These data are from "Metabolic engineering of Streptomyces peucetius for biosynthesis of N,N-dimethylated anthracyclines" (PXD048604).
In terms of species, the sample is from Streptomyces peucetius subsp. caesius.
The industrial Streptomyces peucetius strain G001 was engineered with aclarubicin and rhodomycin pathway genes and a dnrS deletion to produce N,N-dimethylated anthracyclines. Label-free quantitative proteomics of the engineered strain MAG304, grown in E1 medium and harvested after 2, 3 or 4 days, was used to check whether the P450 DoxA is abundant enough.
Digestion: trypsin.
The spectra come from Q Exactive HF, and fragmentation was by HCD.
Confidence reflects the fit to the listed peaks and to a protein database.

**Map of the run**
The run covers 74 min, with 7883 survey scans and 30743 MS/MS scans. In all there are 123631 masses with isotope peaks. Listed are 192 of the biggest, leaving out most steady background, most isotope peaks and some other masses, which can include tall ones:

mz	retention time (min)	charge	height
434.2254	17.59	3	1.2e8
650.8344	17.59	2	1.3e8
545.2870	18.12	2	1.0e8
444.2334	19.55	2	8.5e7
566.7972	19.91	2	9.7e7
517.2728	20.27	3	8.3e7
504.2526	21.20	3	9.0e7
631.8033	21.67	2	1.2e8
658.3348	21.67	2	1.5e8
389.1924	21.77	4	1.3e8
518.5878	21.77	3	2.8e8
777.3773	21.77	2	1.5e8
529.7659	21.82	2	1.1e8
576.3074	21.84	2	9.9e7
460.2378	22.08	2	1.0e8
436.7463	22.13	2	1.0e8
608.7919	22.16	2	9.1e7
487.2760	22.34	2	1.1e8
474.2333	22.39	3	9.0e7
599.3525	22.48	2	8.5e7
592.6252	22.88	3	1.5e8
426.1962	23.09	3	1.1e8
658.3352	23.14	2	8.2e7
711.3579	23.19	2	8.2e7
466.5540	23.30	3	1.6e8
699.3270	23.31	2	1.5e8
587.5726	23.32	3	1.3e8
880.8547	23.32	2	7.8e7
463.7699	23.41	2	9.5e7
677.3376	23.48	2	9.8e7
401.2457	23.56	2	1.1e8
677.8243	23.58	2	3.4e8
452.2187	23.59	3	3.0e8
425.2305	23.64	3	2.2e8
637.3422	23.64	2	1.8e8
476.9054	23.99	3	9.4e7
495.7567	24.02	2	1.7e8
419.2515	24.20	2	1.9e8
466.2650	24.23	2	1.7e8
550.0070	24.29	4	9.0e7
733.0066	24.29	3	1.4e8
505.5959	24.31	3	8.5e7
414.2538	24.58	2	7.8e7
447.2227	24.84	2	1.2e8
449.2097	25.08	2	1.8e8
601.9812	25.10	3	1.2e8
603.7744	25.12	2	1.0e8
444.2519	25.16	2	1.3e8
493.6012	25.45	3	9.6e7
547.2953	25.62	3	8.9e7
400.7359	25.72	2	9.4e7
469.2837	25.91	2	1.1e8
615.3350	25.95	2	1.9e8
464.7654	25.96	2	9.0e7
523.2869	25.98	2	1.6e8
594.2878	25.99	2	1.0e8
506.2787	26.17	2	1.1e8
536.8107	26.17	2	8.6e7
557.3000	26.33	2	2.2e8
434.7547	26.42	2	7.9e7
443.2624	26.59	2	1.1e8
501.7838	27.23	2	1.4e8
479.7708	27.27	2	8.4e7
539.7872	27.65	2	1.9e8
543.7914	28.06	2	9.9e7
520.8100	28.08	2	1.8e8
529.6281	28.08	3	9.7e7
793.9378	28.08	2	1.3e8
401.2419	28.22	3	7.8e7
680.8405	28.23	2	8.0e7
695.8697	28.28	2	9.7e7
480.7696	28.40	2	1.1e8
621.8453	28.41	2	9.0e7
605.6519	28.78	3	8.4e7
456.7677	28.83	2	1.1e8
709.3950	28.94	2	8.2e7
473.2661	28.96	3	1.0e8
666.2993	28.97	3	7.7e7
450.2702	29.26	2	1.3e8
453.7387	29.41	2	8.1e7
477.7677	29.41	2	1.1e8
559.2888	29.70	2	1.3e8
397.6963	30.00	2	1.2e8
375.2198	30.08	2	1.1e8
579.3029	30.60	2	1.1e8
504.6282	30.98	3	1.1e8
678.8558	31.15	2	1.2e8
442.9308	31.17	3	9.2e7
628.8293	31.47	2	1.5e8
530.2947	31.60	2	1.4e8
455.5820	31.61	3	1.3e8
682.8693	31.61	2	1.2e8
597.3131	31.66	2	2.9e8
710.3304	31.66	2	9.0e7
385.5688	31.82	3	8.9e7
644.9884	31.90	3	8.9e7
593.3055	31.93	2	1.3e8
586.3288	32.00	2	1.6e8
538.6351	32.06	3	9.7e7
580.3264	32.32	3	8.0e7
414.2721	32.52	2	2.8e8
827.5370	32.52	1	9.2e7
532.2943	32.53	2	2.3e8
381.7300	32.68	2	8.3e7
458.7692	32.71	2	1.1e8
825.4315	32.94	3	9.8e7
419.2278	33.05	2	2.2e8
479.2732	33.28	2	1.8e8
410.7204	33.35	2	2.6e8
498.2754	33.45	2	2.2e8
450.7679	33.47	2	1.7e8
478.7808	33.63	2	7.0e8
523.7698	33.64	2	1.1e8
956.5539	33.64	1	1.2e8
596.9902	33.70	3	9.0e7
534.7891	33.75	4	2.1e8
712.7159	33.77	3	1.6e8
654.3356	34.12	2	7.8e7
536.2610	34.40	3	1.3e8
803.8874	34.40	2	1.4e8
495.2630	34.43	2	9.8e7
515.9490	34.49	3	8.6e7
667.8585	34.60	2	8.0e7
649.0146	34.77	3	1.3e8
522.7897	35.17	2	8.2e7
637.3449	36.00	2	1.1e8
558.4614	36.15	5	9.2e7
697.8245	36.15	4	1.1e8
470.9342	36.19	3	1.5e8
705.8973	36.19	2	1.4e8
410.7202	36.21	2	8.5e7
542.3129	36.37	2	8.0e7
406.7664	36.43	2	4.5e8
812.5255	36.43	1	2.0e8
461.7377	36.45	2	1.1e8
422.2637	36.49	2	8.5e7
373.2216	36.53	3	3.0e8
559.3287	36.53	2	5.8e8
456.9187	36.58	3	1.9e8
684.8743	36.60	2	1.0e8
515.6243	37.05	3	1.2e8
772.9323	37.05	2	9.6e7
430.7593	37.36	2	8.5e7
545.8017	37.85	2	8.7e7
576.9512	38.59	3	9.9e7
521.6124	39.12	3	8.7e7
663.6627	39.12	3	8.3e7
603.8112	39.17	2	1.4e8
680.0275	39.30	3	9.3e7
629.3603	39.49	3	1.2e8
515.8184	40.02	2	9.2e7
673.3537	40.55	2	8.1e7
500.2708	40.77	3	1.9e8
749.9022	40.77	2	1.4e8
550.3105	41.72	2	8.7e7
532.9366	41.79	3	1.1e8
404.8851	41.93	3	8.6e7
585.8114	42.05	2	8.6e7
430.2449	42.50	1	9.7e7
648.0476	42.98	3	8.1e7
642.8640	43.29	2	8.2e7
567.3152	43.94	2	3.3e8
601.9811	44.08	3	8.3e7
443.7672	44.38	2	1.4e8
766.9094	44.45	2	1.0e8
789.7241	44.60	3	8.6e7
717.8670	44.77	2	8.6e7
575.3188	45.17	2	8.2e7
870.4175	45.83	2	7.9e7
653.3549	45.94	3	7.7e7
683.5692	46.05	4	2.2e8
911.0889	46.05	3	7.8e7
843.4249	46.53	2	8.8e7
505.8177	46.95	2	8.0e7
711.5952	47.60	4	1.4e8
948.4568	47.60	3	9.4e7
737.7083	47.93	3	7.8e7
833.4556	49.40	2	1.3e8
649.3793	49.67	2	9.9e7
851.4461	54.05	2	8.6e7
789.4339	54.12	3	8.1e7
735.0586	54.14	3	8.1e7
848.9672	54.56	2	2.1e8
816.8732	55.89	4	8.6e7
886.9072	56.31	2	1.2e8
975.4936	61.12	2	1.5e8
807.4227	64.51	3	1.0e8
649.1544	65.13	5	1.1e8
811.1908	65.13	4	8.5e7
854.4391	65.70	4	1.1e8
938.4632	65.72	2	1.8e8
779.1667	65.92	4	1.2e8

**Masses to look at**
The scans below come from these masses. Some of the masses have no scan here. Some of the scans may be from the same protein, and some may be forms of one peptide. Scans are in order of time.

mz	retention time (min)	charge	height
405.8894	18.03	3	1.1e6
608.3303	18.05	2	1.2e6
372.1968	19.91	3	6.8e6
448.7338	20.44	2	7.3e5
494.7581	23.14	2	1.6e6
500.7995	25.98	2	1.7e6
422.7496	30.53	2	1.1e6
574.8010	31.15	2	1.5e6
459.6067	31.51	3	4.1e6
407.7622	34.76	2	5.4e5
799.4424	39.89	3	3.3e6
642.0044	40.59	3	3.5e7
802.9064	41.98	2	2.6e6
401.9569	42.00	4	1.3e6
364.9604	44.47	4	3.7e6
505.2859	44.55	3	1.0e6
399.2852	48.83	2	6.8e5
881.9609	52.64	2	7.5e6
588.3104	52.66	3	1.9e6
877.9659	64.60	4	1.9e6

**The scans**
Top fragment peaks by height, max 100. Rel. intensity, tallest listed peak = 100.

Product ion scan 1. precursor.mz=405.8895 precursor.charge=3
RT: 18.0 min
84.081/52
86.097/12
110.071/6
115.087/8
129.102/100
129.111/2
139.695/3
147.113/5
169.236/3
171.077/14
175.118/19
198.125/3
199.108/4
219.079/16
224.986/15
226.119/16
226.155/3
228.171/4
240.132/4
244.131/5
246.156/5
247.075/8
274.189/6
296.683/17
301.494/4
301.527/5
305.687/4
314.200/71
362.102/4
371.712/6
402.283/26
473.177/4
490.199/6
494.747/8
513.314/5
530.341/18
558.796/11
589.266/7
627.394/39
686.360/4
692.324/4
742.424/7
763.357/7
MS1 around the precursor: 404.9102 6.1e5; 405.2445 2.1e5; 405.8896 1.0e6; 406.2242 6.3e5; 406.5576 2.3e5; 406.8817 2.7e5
What each peak is:
175.118 → y1 +R
274.189 → y2 +V
402.283 → y3 +K
530.341 → y4 +Q
627.394 → y5 +P
314.200 → y5++
742.424 → y6 +D
371.712 → y6++
494.747 → y8++ +DM
558.796 → y9++ +K
228.171 → b2 +VK
589.266 → b5 +DMD
513.314 → y4-NH3
305.687 → y5-NH3++
198.125 → internal-PQ-CO
219.079 → internal-DM-CO
226.119 → internal-PQ
244.131 → internal-KD
247.075 → internal-DM
362.102 → internal-DMD
490.199 → internal-KDMD
84.081 → imm K-NH3
Shortlist: {"VKDMDPQKVR": "confident"}

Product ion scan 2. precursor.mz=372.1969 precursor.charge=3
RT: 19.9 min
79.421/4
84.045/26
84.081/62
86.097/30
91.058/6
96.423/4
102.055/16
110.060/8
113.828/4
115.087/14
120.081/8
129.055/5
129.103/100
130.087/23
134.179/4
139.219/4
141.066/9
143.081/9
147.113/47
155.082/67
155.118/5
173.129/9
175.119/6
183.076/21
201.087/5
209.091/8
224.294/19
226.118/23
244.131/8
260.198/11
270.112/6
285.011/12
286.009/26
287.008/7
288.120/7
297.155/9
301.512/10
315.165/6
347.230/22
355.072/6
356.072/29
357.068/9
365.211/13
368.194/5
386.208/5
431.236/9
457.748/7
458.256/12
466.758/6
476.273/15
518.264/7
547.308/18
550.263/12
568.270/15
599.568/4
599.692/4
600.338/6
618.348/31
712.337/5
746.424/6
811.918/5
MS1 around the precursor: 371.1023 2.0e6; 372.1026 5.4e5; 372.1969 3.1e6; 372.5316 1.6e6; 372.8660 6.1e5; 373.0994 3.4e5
What each peak is:
147.113 → y1 +K
260.198 → y2 +L
347.230 → y3 +S
547.308 → y5 +EA
143.081 → b2 +AA
568.270 → b7
129.103 → y1-H2O
130.087 → y1-NH3
550.263 → b7-H2O
115.087 → a2
288.120 → internal-EAS
84.045 → imm E-H2O
84.081 → imm K-NH3
86.097 → imm L/I
102.055 → imm E
Shortlist: {"AADGVPGEASLK": "likely"}

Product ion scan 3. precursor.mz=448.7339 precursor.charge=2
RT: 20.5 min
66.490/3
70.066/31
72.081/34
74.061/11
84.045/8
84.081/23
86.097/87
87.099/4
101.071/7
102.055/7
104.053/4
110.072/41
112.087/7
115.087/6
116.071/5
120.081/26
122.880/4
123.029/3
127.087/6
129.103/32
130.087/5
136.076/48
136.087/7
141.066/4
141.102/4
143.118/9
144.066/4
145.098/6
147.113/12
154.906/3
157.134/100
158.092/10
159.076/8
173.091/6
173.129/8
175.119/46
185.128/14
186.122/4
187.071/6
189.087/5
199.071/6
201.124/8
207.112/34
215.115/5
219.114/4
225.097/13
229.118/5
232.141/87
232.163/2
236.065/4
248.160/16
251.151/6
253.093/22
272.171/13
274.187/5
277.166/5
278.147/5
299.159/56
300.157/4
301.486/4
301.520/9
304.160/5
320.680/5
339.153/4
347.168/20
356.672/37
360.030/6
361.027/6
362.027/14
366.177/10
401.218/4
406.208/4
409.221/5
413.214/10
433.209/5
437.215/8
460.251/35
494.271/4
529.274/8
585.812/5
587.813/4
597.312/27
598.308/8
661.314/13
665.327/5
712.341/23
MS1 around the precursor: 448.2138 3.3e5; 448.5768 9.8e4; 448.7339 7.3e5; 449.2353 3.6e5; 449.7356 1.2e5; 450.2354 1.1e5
What each peak is:
175.119 → y1 +R
232.141 → y2 +G
347.168 → y3 +D
460.251 → y4 +L
597.312 → y5 +H
299.159 → y5++
712.341 → y6 +D
356.672 → y6++
413.214 → y7++ +I
185.128 → b2 +AI
300.157 → b3 +D
437.215 → b4 +H
219.114 → b4++
665.327 → b6 +LD
158.092 → y1-NH3
215.115 → y2-NH3
157.134 → a2
409.221 → a4
201.124 → internal-ID-CO
225.097 → internal-DH-CO
229.118 → internal-ID
251.151 → internal-HL
253.093 → internal-DH
366.177 → internal-IDH
86.097 → imm L/I
110.072 → imm H
112.087 → imm R-NH3
87.099 → imm L/I isotope
Shortlist: {"AIDHLDGR": "confident"}

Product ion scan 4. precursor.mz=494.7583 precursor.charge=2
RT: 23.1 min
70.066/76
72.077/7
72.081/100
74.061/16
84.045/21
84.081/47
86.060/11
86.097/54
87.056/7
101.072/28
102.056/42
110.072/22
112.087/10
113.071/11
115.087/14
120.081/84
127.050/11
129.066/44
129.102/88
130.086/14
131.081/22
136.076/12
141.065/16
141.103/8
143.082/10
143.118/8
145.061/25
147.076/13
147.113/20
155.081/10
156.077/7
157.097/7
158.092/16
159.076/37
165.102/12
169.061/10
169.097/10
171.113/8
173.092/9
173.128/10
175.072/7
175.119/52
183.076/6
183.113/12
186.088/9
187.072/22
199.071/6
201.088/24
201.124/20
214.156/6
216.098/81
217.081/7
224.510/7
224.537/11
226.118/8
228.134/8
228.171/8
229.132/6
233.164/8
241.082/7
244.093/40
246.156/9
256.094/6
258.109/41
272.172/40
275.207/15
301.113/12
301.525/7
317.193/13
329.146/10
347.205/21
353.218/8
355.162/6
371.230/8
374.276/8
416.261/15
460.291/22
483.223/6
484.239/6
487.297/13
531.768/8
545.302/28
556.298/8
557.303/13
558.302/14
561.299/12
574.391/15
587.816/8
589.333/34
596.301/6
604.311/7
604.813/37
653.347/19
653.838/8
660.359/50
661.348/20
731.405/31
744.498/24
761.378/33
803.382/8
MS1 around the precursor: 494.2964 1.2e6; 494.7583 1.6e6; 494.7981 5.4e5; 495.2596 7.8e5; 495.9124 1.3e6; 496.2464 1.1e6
What each peak is:
175.119 → y1 +R
246.156 → y2 +A
347.205 → y3 +T
460.291 → y4 +L
589.333 → y5 +E
731.405 → y7 +AA
129.066 → b2 +AG
258.109 → b3 +E
329.146 → b4 +A
158.092 → y1-NH3
229.132 → y2-NH3
101.072 → a2
74.061 → imm T
84.045 → imm E-H2O
86.097 → imm L/I
102.056 → imm E
112.087 → imm R-NH3
Shortlist: {"AGEAAELTAR": "probable"}

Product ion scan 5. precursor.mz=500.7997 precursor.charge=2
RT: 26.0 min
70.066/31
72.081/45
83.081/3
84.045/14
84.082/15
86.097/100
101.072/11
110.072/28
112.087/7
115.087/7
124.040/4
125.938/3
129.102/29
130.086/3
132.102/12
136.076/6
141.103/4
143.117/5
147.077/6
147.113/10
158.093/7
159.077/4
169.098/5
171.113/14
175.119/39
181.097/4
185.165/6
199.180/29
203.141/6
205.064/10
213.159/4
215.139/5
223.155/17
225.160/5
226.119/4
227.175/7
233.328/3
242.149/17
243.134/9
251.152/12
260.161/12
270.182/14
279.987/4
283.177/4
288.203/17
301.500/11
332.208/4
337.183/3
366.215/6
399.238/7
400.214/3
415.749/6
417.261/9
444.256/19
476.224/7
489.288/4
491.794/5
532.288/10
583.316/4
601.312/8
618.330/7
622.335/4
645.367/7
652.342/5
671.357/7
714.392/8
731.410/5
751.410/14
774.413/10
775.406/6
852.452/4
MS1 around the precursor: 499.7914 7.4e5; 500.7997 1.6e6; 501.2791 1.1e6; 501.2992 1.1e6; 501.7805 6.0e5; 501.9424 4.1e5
What each peak is:
175.119 → y1 +R
489.288 → y4 +ASR
618.330 → y5 +E
731.410 → y6 +L
366.215 → y6++
415.749 → y7++ +V
444.256 → y8++ +G
171.113 → b2 +IG
270.182 → b3 +V
158.093 → y1-NH3
601.312 → y5-NH3
714.392 → y6-NH3
143.117 → a2
491.794 → precursor-H2O++
72.081 → imm V
84.045 → imm E-H2O
86.097 → imm L/I
112.087 → imm R-NH3
Shortlist: {"IGVLEASRR": "probable"}

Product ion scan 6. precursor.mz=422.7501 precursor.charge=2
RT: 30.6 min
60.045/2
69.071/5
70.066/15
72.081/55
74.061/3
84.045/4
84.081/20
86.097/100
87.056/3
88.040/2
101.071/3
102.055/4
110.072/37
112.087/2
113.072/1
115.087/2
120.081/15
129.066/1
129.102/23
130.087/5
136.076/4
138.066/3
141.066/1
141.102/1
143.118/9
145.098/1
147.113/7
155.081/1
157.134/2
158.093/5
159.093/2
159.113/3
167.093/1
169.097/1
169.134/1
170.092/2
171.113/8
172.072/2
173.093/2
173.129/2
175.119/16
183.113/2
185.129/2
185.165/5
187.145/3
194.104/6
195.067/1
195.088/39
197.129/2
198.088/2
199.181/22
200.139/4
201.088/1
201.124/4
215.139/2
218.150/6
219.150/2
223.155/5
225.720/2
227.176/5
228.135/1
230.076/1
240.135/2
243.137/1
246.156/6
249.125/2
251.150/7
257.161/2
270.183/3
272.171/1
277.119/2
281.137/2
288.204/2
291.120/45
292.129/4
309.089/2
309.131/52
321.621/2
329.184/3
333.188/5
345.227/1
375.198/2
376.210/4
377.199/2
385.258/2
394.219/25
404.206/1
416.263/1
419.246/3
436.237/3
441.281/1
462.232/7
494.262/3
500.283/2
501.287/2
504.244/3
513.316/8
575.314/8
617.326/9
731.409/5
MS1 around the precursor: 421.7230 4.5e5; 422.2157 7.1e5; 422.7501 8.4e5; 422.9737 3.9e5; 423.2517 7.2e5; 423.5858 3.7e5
Against scan 5, this peptide measures about 156.10 Da lighter. The peaks in common include that scan's b2, b3 and y1. Moved by the same mass: scan 5's y4 to 333.188 (y3 here), y5 to 462.232 (y4 here), y6 to 575.314 (y5 here).
What each peak is:
175.119 → y1 +R
333.188 → y3 +AS
462.232 → y4 +E
575.314 → y5 +L
731.409 → y7 +GV
171.113 → b2 +IG
270.183 → b3 +V
158.093 → y1-NH3
329.184 → y6-NH3++
143.118 → a2
60.045 → imm S
72.081 → imm V
84.045 → imm E-H2O
86.097 → imm L/I
102.055 → imm E
112.087 → imm R-NH3
Shortlist: {"IGVLEASR": "confident"}

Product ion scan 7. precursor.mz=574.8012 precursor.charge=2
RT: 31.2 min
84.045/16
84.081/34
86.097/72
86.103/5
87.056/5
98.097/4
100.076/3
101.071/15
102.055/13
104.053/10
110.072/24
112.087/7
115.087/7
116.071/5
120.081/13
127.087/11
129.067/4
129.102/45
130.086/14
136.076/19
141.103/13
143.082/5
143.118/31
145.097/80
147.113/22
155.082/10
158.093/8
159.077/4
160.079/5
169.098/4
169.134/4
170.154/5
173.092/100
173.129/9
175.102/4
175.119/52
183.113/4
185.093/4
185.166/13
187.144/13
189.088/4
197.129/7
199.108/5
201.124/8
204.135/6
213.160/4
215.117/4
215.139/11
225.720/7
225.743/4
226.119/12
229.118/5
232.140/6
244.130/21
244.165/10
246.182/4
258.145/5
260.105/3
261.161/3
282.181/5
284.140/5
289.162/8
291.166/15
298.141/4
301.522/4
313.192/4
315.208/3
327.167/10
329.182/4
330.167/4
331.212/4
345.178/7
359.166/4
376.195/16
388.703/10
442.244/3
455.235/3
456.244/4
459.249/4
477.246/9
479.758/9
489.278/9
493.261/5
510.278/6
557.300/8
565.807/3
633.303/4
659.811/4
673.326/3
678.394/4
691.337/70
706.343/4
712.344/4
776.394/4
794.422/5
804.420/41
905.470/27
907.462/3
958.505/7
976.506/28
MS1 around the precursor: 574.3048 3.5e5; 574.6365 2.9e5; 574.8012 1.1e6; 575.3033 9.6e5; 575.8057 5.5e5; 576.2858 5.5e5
What each peak is:
175.119 → y1 +R
232.140 → y2 +G
289.162 → y3 +G
376.195 → y4 +S
489.278 → y5 +L
691.337 → y7 +DS
804.420 → y8 +L
905.470 → y9 +T
976.506 → y10 +A
173.092 → b2 +TA
244.130 → b3 +A
345.178 → b4 +T
158.093 → y1-NH3
215.117 → y2-NH3
359.166 → y4-NH3
673.326 → y7-H2O
958.505 → y10-H2O
155.082 → b2-H2O
226.119 → b3-H2O
327.167 → b4-H2O
145.097 → a2
115.087 → internal-AA-CO
143.082 → internal-AA
173.129 → internal-SL-CO
183.113 → internal-SL-H2O
187.144 → internal-TL-CO
197.129 → internal-TL-H2O
201.124 → internal-SL
215.139 → internal-TL
229.118 → internal-LD
258.145 → internal-LSG
330.167 → internal-TLD
86.097 → imm L/I
112.087 → imm R-NH3
Shortlist: {"TAATLDSLSGGR": "confident"}

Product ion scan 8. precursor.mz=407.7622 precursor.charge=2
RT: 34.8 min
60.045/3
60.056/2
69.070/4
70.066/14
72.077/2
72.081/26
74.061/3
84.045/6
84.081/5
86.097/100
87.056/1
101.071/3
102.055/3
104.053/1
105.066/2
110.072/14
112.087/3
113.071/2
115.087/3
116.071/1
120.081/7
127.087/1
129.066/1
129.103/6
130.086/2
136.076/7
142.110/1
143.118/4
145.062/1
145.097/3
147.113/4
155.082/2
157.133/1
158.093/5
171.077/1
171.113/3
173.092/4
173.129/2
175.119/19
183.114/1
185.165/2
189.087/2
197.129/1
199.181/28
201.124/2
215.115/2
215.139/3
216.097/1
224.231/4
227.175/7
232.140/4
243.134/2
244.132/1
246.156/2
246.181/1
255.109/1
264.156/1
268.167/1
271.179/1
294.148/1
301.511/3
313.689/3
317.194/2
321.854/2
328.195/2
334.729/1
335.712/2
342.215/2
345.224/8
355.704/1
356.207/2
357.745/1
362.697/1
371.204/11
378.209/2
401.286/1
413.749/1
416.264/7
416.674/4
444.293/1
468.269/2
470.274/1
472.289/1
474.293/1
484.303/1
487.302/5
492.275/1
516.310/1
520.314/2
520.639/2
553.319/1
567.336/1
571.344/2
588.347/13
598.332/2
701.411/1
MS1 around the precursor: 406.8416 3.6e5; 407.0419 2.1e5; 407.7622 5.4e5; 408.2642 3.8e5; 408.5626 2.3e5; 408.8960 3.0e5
What each peak is:
175.119 → y1 +R
345.224 → y3 +GL
416.264 → y4 +A
487.302 → y5 +A
588.347 → y6 +T
227.175 → b2 +IL
158.093 → y1-NH3
271.179 → y2-NH3
328.195 → y3-NH3
470.274 → y5-NH3
342.215 → y7-H2O++
199.181 → a2
101.071 → internal-AG-CO
129.066 → internal-AG
143.118 → internal-GL-CO
145.097 → internal-TA-CO
155.082 → internal-TA-H2O
171.113 → internal-GL
173.092 → internal-TA
197.129 → internal-LT-H2O
215.139 → internal-LT
244.132 → internal-TAA
74.061 → imm T
86.097 → imm L/I
112.087 → imm R-NH3
Shortlist: {"ILTAAGLR": "probable"}

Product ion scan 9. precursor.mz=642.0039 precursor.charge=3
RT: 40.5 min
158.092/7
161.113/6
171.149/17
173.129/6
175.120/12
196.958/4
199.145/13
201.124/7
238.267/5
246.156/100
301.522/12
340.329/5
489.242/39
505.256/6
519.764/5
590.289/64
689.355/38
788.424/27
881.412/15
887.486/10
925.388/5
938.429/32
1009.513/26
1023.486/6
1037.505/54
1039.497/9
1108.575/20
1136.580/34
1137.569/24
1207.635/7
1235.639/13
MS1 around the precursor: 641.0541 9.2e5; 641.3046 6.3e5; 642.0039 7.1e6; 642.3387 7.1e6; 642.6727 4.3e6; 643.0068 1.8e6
What each peak is: none made
Shortlist: unassigned

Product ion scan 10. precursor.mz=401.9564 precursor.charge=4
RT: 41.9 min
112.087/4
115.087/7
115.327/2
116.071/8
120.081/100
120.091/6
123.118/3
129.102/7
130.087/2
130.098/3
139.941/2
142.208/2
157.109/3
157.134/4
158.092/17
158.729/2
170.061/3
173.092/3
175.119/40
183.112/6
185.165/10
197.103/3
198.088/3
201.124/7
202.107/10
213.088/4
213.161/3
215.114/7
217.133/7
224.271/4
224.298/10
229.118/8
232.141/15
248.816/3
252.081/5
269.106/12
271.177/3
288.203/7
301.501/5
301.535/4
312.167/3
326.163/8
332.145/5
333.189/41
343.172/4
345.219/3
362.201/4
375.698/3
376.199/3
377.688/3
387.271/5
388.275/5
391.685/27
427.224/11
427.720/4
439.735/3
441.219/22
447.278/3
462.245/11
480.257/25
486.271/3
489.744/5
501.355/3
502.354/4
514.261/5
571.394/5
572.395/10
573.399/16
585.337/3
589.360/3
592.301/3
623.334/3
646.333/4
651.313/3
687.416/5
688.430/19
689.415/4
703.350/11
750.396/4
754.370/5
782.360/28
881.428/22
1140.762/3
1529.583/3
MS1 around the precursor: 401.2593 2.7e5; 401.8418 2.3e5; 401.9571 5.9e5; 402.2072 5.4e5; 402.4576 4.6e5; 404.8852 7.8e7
What each peak is:
175.119 → y1 +R
232.141 → y2 +G
333.189 → y3 +T
480.257 → y4 +F
269.106 → b2 +MH
782.360 → b6
391.685 → b6++
881.428 → b7 +V
441.219 → b7++
489.744 → b8++ +P
157.109 → y1-H2O
158.092 → y1-NH3
215.114 → y2-NH3
462.245 → y4-H2O
754.370 → a6
201.124 → internal-EV-CO
229.118 → internal-EV
514.261 → internal-VREE
112.087 → imm R-NH3
120.081 → imm F
Shortlist: {"MHVREEVPFFTGR": "confident"}

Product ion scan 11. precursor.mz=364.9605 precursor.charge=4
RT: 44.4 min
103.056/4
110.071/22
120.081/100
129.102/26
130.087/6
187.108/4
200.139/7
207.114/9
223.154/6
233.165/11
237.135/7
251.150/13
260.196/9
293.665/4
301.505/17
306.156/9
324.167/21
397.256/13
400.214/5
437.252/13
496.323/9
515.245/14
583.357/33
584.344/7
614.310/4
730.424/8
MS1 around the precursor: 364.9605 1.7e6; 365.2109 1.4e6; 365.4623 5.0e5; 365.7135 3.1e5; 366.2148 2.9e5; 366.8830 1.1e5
What each peak is:
260.196 → y2 +LK
397.256 → y3 +H
496.323 → y4 +V
583.357 → y5 +S
730.424 → y6 +F
200.139 → b2 +AK
400.214 → b4 +AE
515.245 → b5 +D
614.310 → b6 +V
129.102 → y1-H2O
130.087 → y1-NH3
187.108 → internal-SV
223.154 → internal-HL-CO
237.135 → internal-VH
251.150 → internal-HL
306.156 → internal-SVH-H2O
324.167 → internal-SVH
437.252 → internal-SVHL
110.071 → imm H
120.081 → imm F
Shortlist: {"AKAEDVLFSVHLK": "confident"}

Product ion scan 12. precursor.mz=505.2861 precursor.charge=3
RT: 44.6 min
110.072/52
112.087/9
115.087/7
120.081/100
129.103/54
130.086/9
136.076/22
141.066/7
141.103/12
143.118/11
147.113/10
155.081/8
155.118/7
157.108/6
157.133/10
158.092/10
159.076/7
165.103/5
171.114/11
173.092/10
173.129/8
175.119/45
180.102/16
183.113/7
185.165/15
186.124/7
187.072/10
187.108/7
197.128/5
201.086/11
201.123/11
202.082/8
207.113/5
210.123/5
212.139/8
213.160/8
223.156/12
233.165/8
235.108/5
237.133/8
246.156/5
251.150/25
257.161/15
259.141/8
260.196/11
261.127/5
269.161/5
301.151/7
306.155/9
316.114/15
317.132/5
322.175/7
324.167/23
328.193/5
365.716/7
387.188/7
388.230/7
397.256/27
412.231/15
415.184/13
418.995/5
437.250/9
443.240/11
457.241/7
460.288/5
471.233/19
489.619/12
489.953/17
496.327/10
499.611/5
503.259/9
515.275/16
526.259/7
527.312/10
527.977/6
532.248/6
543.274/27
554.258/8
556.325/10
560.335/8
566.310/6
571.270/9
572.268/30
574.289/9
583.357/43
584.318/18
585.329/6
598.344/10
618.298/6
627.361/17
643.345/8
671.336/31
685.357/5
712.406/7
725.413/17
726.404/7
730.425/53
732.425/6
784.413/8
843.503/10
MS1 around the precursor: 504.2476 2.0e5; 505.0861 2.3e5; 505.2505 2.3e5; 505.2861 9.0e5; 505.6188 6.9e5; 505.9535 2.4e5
What each peak is:
147.113 → y1 +K
260.196 → y2 +L
397.256 → y3 +H
496.327 → y4 +V
583.357 → y5 +S
730.425 → y6 +F
365.716 → y6++
843.503 → y7 +L
257.161 → b2 +[Carbamidomethyl]-AK
457.241 → b4 +AE
572.268 → b5 +D
671.336 → b6 +V
784.413 → b7 +L
129.103 → y1-H2O
130.086 → y1-NH3
120.081 → b2-H2O++
554.258 → b5-H2O
643.345 → a6
499.611 → precursor-NH3+++
306.155 → internal-SVH-H2O
316.114 → internal-AED
324.167 → internal-SVH
415.184 → internal-AEDV
437.250 → internal-SVHL
471.233 → internal-FSVH
110.072 → imm H
Shortlist: {"[Carbamidomethyl]-AKAEDVLFSVHLK": "unlikely", "AK[Carbamidomethyl]AEDVLFSVHLK": "unlikely"}
The fragments leave the site open.

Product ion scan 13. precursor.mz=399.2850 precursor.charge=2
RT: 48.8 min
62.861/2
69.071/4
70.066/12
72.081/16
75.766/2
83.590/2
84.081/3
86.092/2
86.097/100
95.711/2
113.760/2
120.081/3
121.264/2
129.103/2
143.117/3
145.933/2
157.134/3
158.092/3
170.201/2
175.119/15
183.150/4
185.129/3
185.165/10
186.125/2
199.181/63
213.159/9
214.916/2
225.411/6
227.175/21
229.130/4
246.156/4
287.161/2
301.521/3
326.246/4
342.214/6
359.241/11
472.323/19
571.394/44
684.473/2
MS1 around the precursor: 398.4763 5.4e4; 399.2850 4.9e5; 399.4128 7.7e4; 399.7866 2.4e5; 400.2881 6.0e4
What each peak is:
175.119 → y1 +R
246.156 → y2 +A
359.241 → y3 +L
472.323 → y4 +L
571.394 → y5 +V
684.473 → y6 +I
227.175 → b2 +LI
326.246 → b3 +V
158.092 → y1-NH3
229.130 → y2-NH3
342.214 → y3-NH3
199.181 → a2
157.134 → internal-LA-CO
185.129 → internal-LA
185.165 → internal-IV-CO
213.159 → internal-IV
72.081 → imm V
86.097 → imm L/I
Shortlist: {"LIVLLAR": "likely", "LLVLLAR": "unlikely"}
Leucine and isoleucine cannot be told apart here.

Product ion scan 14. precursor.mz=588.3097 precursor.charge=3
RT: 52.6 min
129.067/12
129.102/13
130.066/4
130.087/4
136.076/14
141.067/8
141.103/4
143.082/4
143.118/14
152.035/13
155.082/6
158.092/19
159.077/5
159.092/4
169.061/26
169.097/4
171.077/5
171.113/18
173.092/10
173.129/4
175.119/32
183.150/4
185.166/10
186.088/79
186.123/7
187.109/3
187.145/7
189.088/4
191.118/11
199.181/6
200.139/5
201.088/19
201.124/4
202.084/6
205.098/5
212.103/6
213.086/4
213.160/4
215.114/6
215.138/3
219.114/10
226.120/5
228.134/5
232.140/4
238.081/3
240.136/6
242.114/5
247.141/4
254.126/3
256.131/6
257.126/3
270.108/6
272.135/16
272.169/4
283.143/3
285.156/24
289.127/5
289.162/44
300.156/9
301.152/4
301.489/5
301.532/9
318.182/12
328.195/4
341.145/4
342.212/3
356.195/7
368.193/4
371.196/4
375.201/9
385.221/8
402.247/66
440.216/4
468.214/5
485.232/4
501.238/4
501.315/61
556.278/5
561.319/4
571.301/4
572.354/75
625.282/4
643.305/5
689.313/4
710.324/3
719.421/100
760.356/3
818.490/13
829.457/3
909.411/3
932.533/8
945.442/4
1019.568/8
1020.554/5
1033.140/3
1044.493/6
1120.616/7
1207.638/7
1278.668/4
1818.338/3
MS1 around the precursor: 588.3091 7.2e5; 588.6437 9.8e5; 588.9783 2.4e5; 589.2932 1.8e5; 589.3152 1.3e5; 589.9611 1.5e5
What each peak is:
175.119 → y1 +R
232.140 → y2 +G
289.162 → y3 +G
402.247 → y4 +I
501.315 → y5 +V
572.354 → y6 +A
719.421 → y7 +F
818.490 → y8 +V
932.533 → y9 +N
1019.568 → y10 +S
1120.616 → y11 +T
1207.638 → y12 +S
1278.668 → y13 +A
186.088 → b2 +GQ
285.156 → b3 +V
356.195 → b4 +A
485.232 → b5 +E
556.278 → b6 +A
643.305 → b7 +S
945.442 → b10 +TSN
1044.493 → b11 +V
215.114 → y2-NH3
272.135 → y3-NH3
385.221 → y4-NH3
169.061 → b2-NH3
468.214 → b5-NH3
158.092 → a2
141.067 → internal-AS-H2O
143.118 → internal-VA-CO
159.077 → internal-AS
171.077 → internal-ST-H2O
171.113 → internal-VA
173.092 → internal-AE-CO
185.166 → internal-VI-CO
189.088 → internal-ST
191.118 → internal-FA-CO
200.139 → internal-QV-CO
201.088 → internal-AE
202.084 → internal-SN
213.160 → internal-VI
219.114 → internal-FA
228.134 → internal-QV
283.143 → internal-SNV-H2O
300.156 → internal-VAE
301.152 → internal-SNV
318.182 → internal-VFA
371.196 → internal-VAEA
Shortlist: {"GQVAEASTSNVFAVIGGR": "confident"}

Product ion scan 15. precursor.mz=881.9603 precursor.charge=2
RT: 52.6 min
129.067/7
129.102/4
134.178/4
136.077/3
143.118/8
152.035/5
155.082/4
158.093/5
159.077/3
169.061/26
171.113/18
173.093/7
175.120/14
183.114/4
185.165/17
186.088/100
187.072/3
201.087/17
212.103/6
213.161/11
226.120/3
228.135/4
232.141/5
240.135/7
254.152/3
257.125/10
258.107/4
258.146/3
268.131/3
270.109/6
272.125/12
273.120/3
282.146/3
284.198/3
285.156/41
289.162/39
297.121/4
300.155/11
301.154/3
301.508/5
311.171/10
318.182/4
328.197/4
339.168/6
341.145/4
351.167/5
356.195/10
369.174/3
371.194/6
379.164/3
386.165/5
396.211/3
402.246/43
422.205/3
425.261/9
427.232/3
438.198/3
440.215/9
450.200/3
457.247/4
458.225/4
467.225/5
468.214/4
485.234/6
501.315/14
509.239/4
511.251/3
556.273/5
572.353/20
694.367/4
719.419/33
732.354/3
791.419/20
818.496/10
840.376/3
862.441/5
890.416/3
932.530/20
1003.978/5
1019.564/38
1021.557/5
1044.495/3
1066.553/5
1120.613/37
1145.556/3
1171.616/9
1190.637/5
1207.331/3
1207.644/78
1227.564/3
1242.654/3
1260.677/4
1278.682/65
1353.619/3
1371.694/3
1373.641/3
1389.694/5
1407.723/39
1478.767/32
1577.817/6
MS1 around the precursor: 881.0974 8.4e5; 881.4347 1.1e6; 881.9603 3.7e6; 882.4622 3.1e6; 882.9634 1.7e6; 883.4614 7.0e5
Same neutral mass as scan 14, in a different charge state and at about the same time. Shared peaks include that scan's y6, y7, y8, y9, y10, y11, y12 and y13.
What each peak is:
175.120 → y1 +R
232.141 → y2 +G
289.162 → y3 +G
402.246 → y4 +I
501.315 → y5 +V
572.353 → y6 +A
719.419 → y7 +F
818.496 → y8 +V
932.530 → y9 +N
1019.564 → y10 +S
1120.613 → y11 +T
1207.644 → y12 +S
1278.682 → y13 +A
1407.723 → y14 +E
1478.767 → y15 +A
1577.817 → y16 +V
186.088 → b2 +GQ
285.156 → b3 +V
356.195 → b4 +A
485.234 → b5 +E
556.273 → b6 +A
1044.495 → b11
1260.677 → y13-H2O
169.061 → b2-NH3
268.131 → b3-NH3
339.168 → b4-NH3
467.225 → b5-H2O
468.214 → b5-NH3
158.093 → a2
328.197 → a4
143.118 → internal-VA-CO
159.077 → internal-AS
171.113 → internal-VA
173.093 → internal-AE-CO
201.087 → internal-AE
228.135 → internal-QV
272.125 → internal-AEA
282.146 → internal-VAE-H2O
300.155 → internal-VAE
301.154 → internal-SNV
318.182 → internal-VFA
371.194 → internal-VAEA
Shortlist: {"GQVAEASTSNVFAVIGGR": "confident"}
Probable co-eluting peptide: LVATADVVNAQGEFC[Carbamidomethyl]GFAPPGDIHR [z=3] - b2 213.161, b3 284.198, y3 425.261, y6 694.367, y7 791.419, y12 1373.641

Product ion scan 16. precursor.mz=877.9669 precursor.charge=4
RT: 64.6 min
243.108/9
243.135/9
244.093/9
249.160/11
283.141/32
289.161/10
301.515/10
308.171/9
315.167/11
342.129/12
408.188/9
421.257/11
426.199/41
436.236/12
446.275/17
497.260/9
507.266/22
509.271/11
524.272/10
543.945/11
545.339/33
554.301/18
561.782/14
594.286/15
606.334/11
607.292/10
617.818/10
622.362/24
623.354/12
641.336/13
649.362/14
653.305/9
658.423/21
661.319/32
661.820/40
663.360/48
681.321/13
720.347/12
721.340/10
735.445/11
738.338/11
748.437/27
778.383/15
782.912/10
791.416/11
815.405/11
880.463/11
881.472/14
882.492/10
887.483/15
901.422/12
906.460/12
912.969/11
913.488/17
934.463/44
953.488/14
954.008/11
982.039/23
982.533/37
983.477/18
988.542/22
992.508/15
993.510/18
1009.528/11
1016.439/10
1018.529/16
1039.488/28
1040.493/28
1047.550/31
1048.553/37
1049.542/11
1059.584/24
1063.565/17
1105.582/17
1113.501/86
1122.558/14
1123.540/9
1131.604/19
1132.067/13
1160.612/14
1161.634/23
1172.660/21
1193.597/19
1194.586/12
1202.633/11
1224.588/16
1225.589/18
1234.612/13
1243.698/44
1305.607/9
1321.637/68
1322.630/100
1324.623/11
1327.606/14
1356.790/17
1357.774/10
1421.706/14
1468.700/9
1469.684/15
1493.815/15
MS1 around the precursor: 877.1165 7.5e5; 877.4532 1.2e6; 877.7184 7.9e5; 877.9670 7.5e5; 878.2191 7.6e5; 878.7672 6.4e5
What each peak is:
446.275 → y4
545.339 → y5 +V
658.423 → y6 +I
887.483 → y8 +ND
988.542 → y9 +T
1059.584 → y10 +A
1172.660 → y11 +L
1243.698 → y12 +A
622.362 → y12++
1356.790 → y13 +I
1493.815 → y14 +H
982.039 → y20++
1063.565 → y21++ +Y
992.508 → b8
1105.582 → b9 +L
1234.612 → b10 +E
617.818 → b10++
934.463 → b17-H2O++
243.108 → internal-GGAG
982.533 → y20++ isotope
993.510 → b8 isotope
Shortlist: {"KKSQIDEYLEFYGGAGVQHIALATNDIVATVR selected as M+2": "probable"}

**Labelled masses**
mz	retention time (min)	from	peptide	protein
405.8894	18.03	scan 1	VKDMDPQKVR	-
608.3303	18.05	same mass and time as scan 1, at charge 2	VKDMDPQKVR	-
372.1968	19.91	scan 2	AADGVPGEASLK (uncertain)	-
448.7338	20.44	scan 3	AIDHLDGR	Lrp/AsnC family transcriptional regulator (A0ABY6I5U5)
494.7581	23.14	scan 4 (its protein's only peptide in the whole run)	AGEAAELTAR	SAM-dependent methyltransferase (A0ABY6IK99) (rests on one peptide)
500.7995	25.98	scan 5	IGVLEASRR	Lrp/AsnC family transcriptional regulator (A0ABY6I5U5)
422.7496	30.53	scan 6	IGVLEASR	Lrp/AsnC family transcriptional regulator (A0ABY6I5U5)
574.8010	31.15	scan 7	TAATLDSLSGGR	LLM class F420-dependent oxidoreductase (A0ABY6I5U7)
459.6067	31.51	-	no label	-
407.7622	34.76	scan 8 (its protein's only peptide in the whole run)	ILTAAGLR	murD (rests on one peptide)
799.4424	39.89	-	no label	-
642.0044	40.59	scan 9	no label	-
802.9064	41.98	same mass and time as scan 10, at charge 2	MHVREEVPFFTGR	-
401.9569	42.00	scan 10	MHVREEVPFFTGR	-
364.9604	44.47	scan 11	AKAEDVLFSVHLK	-
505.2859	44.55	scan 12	[Carbamidomethyl]-AKAEDVLFSVHLK (only a guess)	-
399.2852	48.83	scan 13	LIVLLAR (I or L uncertain)	Lrp/AsnC family transcriptional regulator (A0ABY6I5U5)
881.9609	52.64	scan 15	GQVAEASTSNVFAVIGGR	-
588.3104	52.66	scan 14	GQVAEASTSNVFAVIGGR	-
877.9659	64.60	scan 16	KKSQIDEYLEFYGGAGVQHIALATNDIVATVR selected as M+2	-

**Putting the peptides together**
- Scans 3, 5, 6 and 13: 4 peptides of Lrp/AsnC family transcriptional regulator (OGH68_13305, A0ABY6I5U5). These scans cover residues 2-16 and 20-28 of its 159 residues.